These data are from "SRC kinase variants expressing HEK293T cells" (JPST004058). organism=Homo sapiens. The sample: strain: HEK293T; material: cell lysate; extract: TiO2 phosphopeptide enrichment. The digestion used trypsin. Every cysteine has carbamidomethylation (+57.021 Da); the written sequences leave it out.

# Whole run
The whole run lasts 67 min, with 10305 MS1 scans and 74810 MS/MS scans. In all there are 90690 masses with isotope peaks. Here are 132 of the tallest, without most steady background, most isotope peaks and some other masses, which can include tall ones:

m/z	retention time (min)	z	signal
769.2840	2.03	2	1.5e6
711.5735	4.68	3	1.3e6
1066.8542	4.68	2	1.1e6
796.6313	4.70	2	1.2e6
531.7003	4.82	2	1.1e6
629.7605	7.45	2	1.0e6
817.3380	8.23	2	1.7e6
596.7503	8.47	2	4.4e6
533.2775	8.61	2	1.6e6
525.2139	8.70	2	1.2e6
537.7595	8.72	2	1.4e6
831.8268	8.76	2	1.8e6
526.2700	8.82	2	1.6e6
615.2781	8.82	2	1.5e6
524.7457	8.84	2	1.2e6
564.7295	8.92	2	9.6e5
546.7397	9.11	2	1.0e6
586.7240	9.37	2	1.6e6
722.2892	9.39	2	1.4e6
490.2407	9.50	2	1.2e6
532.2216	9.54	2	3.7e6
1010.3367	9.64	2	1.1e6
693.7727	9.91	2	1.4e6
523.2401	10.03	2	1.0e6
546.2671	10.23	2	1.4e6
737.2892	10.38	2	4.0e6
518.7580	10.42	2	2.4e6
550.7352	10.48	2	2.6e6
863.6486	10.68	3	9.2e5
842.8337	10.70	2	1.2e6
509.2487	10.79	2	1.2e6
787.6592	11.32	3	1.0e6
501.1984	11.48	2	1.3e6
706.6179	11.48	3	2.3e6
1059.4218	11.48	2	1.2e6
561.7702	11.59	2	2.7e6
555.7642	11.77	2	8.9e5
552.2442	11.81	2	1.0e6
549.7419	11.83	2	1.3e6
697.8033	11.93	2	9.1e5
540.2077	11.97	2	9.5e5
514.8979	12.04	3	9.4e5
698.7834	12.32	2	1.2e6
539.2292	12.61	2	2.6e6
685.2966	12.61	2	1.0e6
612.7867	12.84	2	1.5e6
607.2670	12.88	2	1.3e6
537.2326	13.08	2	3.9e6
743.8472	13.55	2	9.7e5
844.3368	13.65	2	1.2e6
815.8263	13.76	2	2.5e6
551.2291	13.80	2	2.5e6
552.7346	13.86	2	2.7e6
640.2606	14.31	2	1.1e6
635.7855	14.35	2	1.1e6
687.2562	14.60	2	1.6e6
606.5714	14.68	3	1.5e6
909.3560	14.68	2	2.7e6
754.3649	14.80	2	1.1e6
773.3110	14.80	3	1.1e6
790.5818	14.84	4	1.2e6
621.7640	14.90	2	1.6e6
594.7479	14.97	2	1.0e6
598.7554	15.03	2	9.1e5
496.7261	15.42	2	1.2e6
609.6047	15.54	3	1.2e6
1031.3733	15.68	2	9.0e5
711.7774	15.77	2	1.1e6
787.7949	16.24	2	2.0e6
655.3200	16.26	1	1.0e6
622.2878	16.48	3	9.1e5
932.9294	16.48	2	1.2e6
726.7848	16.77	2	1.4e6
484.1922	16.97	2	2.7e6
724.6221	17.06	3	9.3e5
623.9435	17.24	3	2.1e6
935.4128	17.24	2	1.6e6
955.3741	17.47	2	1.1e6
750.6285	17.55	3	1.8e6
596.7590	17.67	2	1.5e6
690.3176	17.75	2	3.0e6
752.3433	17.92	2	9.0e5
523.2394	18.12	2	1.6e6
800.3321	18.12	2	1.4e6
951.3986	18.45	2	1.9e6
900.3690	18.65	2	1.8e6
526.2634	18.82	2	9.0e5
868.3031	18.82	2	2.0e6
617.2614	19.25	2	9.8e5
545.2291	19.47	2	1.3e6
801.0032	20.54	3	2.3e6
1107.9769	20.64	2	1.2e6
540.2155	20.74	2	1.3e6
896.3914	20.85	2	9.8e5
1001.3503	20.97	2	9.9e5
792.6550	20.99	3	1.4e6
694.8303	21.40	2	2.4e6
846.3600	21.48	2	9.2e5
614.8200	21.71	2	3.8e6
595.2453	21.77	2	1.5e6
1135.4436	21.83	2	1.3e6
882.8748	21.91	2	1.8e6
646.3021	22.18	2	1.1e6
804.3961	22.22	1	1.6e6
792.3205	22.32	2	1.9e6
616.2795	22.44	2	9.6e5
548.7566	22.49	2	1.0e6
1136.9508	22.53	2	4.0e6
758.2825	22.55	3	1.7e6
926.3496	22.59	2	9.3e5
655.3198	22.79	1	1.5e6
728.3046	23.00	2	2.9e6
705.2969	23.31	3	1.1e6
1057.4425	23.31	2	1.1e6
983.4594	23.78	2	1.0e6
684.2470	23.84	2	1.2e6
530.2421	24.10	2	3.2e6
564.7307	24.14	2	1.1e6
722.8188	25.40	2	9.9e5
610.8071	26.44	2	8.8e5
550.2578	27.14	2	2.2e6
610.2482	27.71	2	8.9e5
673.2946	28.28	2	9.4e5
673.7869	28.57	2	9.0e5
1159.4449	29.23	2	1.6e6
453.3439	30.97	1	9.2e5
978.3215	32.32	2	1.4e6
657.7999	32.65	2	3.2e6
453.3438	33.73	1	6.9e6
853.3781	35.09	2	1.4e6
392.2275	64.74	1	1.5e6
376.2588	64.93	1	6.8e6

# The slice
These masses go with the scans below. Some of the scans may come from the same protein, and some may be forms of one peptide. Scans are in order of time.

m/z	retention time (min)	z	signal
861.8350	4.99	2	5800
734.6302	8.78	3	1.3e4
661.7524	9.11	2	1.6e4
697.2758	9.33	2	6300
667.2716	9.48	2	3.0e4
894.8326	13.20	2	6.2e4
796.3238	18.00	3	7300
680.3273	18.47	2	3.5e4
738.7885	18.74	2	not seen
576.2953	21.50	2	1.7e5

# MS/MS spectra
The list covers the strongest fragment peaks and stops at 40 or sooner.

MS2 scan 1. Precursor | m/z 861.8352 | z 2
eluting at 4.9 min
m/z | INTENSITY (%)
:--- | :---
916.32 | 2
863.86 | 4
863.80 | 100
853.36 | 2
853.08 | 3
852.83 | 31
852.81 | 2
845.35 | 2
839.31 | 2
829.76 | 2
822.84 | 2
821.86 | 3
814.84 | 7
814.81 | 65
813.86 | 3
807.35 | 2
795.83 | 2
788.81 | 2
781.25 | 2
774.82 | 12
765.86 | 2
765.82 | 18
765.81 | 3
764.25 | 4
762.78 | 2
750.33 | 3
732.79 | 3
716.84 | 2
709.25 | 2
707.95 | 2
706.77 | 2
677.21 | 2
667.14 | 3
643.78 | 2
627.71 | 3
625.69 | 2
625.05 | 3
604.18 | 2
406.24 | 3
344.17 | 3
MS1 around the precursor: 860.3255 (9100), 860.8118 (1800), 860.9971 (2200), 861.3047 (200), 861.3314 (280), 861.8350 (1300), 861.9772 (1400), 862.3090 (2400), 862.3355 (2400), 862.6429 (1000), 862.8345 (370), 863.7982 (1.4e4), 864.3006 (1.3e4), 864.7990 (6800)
ID: EEREY[Phospho]EQDQSSSR
Conf.: 55%
Also possible: -
From: Zinc finger CCCH domain-containing protein 13 (ZC3H13, Q5T200), if the peptide is right
Annotated peaks: {"732.79": "y11^2", "788.81": "y12-NH3^2", "807.35": "y7", "852.83": "p-H2O^2", "916.32": "b6"}

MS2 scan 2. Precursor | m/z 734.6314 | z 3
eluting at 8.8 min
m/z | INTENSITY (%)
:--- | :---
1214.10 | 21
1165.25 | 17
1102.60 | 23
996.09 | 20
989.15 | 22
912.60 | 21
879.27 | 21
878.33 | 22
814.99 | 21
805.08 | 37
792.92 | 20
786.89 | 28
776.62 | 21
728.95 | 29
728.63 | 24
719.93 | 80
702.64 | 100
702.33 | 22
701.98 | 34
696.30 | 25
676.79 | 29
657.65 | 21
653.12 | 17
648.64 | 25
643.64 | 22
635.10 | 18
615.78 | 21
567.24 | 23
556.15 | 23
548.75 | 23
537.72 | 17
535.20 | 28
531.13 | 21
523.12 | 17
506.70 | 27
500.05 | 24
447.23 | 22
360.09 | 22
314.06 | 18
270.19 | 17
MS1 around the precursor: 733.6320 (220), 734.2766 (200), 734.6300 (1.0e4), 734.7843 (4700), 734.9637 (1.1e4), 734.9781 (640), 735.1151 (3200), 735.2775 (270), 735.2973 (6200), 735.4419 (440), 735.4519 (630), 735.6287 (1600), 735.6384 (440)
ID: LRS[Phospho]PSNDSAHRS[Phospho]GDDQSGR
Conf.: 25%
Also possible: LRS[Phospho]PSNDS[Phospho]AHRSGDDQSGR - 10%; LRS[Phospho]PS[Phospho]NDSAHRSGDDQSGR - 10%; LRSPS[Phospho]NDSAHRS[Phospho]GDDQSGR - 5%
From: Zinc finger CCCH domain-containing protein 13 (ZC3H13, Q5T200), if the peptide is right
Annotated peaks for the first candidate: {"270.19": "b2", "447.23": "y4", "548.75": "y10-H3PO4^2", "701.98": "p-H3PO4^3", "728.63": "p-H2O^3", "728.95": "p-NH3^3", "878.33": "b15^2"}

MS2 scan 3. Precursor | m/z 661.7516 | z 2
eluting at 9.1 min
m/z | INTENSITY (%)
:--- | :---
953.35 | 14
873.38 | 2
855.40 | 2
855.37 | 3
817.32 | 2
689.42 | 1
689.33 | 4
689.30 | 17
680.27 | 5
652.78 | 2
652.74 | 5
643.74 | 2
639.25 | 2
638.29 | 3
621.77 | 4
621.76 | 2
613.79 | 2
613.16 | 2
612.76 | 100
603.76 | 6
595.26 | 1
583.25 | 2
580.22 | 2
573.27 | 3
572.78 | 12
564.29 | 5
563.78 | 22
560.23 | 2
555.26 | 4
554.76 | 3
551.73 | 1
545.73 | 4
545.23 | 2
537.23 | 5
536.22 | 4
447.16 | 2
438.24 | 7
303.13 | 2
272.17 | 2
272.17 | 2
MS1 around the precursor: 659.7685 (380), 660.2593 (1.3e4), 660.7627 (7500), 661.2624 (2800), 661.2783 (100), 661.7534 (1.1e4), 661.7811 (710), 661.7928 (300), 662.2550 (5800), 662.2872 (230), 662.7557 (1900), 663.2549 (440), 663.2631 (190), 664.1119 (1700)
ID: YRNEGS[Phospho]PS[Phospho]PR
Conf.: 90%
Also possible: -
From: Zinc finger CCCH domain-containing protein 13 (ZC3H13, Q5T200)
Annotated peaks: {"272.17": "y2", "303.13": "y5-H3PO4^2", "438.24": "y4-H3PO4", "536.22": "y4", "580.22": "y9^2", "612.76": "p-H3PO4^2", "652.74": "p-H2O^2", "689.30": "b6-H3PO4", "953.35": "b8-H3PO4"}

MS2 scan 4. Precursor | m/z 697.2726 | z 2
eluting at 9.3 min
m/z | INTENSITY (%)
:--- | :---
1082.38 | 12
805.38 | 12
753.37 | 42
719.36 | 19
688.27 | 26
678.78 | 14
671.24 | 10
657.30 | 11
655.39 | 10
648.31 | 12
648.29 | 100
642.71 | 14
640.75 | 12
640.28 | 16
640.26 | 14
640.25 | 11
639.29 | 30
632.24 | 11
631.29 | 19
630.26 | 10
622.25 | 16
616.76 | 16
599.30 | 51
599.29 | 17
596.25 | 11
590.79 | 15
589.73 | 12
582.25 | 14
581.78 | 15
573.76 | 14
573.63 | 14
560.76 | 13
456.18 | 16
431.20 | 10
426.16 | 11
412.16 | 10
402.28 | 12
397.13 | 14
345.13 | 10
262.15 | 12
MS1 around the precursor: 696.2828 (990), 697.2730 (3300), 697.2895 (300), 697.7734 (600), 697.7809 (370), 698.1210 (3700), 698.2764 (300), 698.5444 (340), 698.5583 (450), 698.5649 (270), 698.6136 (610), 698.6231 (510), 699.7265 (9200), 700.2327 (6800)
ID: NTEES[Phospho]SS[Phospho]PVRK
Conf.: 80%
Also possible: NTEES[Phospho]S[Phospho]SPVRK - 15%
From: Zinc finger CCCH domain-containing protein 13 (ZC3H13, Q5T200)
Annotated peaks for the first candidate: {"345.13": "b3", "402.28": "y3", "456.18": "b4-H2O", "589.73": "y9^2", "640.25": "y10^2", "640.75": "y10^2 iso1", "648.29": "p-H3PO4^2", "648.31": "y5-H2O", "655.39": "y6-H3PO4", "688.27": "p-H2O^2", "753.37": "y6"}

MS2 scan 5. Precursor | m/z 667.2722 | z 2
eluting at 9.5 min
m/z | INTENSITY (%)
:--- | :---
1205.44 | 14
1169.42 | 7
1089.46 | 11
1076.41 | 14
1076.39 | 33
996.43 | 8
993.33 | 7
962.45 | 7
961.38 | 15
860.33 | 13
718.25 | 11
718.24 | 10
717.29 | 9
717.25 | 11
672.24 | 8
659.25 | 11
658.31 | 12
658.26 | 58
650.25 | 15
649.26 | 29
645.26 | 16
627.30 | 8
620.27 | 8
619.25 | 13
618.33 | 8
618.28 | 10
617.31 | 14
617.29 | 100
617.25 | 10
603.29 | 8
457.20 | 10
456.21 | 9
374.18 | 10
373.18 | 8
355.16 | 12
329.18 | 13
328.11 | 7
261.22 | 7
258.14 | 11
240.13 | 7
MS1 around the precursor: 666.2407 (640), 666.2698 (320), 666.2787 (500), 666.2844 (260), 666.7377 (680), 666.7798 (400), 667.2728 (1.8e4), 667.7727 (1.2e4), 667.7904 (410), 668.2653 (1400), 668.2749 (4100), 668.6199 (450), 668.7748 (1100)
ID: KEDTY[Phospho]PEESR
Conf.: 99%
Also possible: -
From: Zinc finger CCCH domain-containing protein 13 (ZC3H13, Q5T200)
Annotated peaks: {"240.13": "b2-H2O", "258.14": "b2", "355.16": "b3-H2O", "373.18": "b3", "456.21": "b4-H2O", "617.29": "y5", "618.28": "p-H3PO4^2", "658.26": "p-H2O^2", "717.25": "b5", "860.33": "y6", "961.38": "y7", "1076.39": "y8", "1205.44": "y9"}

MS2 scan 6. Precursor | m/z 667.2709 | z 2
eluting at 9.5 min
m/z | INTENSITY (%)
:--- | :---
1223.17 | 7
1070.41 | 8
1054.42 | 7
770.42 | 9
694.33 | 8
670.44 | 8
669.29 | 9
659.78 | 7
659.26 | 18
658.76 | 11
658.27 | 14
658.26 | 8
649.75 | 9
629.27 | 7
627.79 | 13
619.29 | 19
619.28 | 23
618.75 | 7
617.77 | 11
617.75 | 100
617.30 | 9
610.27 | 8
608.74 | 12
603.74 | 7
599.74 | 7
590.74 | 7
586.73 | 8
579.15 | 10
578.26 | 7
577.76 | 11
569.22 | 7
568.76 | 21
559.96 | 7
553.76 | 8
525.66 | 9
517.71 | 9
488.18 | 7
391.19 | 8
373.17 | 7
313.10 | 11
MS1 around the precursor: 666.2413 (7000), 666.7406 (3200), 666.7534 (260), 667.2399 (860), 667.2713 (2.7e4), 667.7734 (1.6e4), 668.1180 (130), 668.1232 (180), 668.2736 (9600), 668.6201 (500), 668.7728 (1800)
ID: KEDT[Phospho]YPEESR
Conf.: 75%
Also possible: KEDTY[Phospho]PEESR - 15%
From: Zinc finger CCCH domain-containing protein 13 (ZC3H13, Q5T200)
Annotated peaks for the first candidate: {"373.17": "b3", "391.19": "y3", "617.30": "y5", "619.28": "b5-H3PO4", "658.26": "p-H2O^2", "658.76": "p-NH3^2"}

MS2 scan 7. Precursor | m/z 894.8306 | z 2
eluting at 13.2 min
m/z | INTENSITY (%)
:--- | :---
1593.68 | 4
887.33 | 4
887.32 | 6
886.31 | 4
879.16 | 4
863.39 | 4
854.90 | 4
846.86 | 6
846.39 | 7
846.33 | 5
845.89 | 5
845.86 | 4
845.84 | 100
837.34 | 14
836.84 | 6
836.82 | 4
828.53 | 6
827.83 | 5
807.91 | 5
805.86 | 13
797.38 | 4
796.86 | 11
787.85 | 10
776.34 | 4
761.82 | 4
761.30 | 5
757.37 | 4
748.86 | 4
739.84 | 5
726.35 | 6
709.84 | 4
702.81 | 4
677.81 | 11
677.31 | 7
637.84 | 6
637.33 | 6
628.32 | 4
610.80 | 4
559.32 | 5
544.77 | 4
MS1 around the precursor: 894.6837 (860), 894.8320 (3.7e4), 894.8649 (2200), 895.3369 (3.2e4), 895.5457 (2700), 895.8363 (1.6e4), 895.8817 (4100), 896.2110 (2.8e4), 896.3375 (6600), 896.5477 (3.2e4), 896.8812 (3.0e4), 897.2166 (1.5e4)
ID: S[Phospho]TS[Phospho]PAGQHHS[Phospho]PISSR
Conf.: 45%
Also possible: ST[Phospho]S[Phospho]PAGQHHS[Phospho]PISSR - 10%
From: Zinc finger CCCH domain-containing protein 13 (ZC3H13, Q5T200), if the peptide is right
Annotated peaks for the first candidate: {"559.32": "y5", "628.32": "y12-H3PO4^2", "677.31": "y12^2", "677.81": "y12^2 iso1", "845.84": "p-H3PO4^2", "863.39": "y7", "886.31": "p-NH3^2"}

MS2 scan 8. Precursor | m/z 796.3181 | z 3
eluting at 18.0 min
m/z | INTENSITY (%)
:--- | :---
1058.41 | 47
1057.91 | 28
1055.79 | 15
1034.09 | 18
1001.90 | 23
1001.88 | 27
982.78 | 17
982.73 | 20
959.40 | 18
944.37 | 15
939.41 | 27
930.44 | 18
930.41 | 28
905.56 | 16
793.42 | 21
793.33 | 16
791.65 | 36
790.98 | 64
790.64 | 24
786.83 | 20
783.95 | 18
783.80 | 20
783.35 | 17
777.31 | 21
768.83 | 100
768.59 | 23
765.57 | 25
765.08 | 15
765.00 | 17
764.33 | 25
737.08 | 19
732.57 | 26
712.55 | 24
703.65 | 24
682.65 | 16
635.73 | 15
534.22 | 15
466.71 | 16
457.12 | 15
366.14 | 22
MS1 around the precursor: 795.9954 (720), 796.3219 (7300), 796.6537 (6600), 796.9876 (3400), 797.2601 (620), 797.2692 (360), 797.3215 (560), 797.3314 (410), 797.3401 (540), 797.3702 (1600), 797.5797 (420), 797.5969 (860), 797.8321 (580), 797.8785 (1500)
ID: GSQIDSHSSNSNY[Phospho]HDSWETR
Conf.: 40%
Also possible: GSQIDS[Phospho]HSSNSNYHDSWETR - 5%
From: Zinc finger CCCH domain-containing protein 13 (ZC3H13, Q5T200), if the peptide is right
Annotated peaks for the first candidate: {"635.73": "y9-NH3^2", "777.31": "y19^3", "790.64": "p-NH3^3", "793.33": "y6", "930.41": "y7", "1057.91": "y17^2", "1058.41": "y17^2 iso1"}

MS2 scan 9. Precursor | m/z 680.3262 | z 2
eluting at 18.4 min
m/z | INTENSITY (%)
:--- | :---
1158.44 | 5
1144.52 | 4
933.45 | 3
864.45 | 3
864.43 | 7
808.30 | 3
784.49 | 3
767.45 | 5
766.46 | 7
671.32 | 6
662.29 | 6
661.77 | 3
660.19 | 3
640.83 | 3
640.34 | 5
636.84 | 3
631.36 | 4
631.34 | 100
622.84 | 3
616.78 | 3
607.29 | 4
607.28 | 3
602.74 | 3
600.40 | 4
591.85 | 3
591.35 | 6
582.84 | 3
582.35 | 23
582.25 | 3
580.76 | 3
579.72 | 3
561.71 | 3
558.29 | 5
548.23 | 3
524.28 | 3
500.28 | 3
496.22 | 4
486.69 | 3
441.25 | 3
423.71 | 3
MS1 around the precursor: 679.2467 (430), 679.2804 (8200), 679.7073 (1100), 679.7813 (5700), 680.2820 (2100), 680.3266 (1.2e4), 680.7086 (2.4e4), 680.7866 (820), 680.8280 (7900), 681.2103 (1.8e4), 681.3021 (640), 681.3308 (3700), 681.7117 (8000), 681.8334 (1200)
ID: SKLS[Phospho]PS[Phospho]PSLRK
Conf.: 85%
Also possible: SKLS[Phospho]PSPS[Phospho]LRK - 10%
From: Zinc finger CCCH domain-containing protein 13 (ZC3H13, Q5T200)
Annotated peaks for the first candidate: {"423.71": "y7-H2O^2", "496.22": "b4", "558.29": "b10-H3PO4^2", "607.28": "b10^2", "631.34": "p-H3PO4^2", "662.29": "b6-H3PO4", "671.32": "p-H2O^2", "766.46": "y7-H3PO4", "864.43": "y7", "933.45": "y8-H3PO4", "1144.52": "y9"}

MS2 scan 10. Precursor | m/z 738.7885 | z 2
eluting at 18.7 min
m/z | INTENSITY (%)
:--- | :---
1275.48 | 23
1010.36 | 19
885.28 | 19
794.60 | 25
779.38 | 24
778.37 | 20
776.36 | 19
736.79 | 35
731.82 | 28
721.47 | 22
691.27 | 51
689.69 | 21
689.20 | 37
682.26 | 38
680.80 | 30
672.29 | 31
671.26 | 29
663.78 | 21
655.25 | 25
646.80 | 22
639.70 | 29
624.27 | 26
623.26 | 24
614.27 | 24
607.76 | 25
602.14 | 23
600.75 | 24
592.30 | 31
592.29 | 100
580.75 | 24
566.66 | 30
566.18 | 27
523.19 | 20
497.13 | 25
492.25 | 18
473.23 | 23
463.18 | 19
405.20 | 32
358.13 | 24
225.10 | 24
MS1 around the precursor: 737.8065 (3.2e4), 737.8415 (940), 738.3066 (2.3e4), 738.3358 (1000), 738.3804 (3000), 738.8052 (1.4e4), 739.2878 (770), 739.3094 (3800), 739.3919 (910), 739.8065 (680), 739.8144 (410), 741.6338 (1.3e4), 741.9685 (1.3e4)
ID: NSSS[Phospho]NEWTGETGK
Conf.: 50%
Also possible: NSS[Phospho]SNEWTGETGK - 30%; NS[Phospho]SSNEWTGETGK - 10%
From: Rho guanine nucleotide exchange factor TIAM2 (TIAM2, Q8IVF5)
Annotated peaks for the first candidate: {"358.13": "b4-H3PO4", "473.23": "y5-H2O", "592.29": "y6", "778.37": "y7", "885.28": "b7", "1275.48": "y11"}

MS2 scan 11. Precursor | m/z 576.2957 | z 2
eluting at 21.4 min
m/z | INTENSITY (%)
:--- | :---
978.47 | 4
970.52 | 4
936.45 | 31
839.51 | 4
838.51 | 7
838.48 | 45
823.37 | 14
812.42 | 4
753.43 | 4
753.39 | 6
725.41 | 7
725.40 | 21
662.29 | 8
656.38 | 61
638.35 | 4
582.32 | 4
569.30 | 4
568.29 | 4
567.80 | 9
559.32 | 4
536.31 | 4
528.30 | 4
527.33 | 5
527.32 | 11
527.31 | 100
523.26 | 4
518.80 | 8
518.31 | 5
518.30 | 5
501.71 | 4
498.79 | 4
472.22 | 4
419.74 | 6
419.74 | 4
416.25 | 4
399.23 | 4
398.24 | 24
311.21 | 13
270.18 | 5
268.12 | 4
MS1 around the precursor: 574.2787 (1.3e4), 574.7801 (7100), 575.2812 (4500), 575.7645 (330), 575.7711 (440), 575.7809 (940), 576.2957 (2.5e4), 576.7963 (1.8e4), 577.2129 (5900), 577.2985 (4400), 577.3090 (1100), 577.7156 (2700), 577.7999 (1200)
ID: SKLS[Phospho]PSPSLR
Conf.: 99%
Also possible: -
From: Zinc finger CCCH domain-containing protein 13 (ZC3H13, Q5T200)
Annotated peaks: {"311.21": "b3-H2O", "398.24": "b4-H3PO4", "419.74": "y8-H3PO4^2", "527.31": "p-H3PO4^2", "559.32": "y5", "582.32": "b6-H3PO4", "638.35": "y6-H2O", "656.38": "y6", "662.29": "b6-H2O", "725.40": "y7-H3PO4", "823.37": "y7", "838.48": "y8-H3PO4", "936.45": "y8"}

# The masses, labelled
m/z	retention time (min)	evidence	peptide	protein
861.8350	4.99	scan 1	EEREY[Phospho]EQDQSSSR (uncertain)	ZC3H13, if the peptide is right
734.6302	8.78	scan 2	LRS[Phospho]PSNDSAHRS[Phospho]GDDQSGR (only a guess)	ZC3H13, if the peptide is right
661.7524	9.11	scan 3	YRNEGS[Phospho]PS[Phospho]PR	ZC3H13
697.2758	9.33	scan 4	NTEES[Phospho]SS[Phospho]PVRK (site uncertain)	ZC3H13
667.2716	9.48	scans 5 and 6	KEDTY[Phospho]PEESR	ZC3H13
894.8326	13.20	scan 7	S[Phospho]TS[Phospho]PAGQHHS[Phospho]PISSR (only a guess)	ZC3H13, if the peptide is right
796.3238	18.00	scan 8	GSQIDSHSSNSNY[Phospho]HDSWETR (only a guess)	ZC3H13, if the peptide is right
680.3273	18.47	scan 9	SKLS[Phospho]PS[Phospho]PSLRK (site uncertain)	ZC3H13
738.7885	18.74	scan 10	NSSS[Phospho]NEWTGETGK (site uncertain)	TIAM2
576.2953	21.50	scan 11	SKLS[Phospho]PSPSLR	ZC3H13

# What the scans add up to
- Scans 3, 4, 5, 6, 9 and 11: 5 peptides of Zinc finger CCCH domain-containing protein 13 (ZC3H13, Q5T200). These scans cover residues 104-114, 204-214, 518-527 and 826-835 of its 1668 residues. Scans 1, 2, 7 and 8 may belong here too.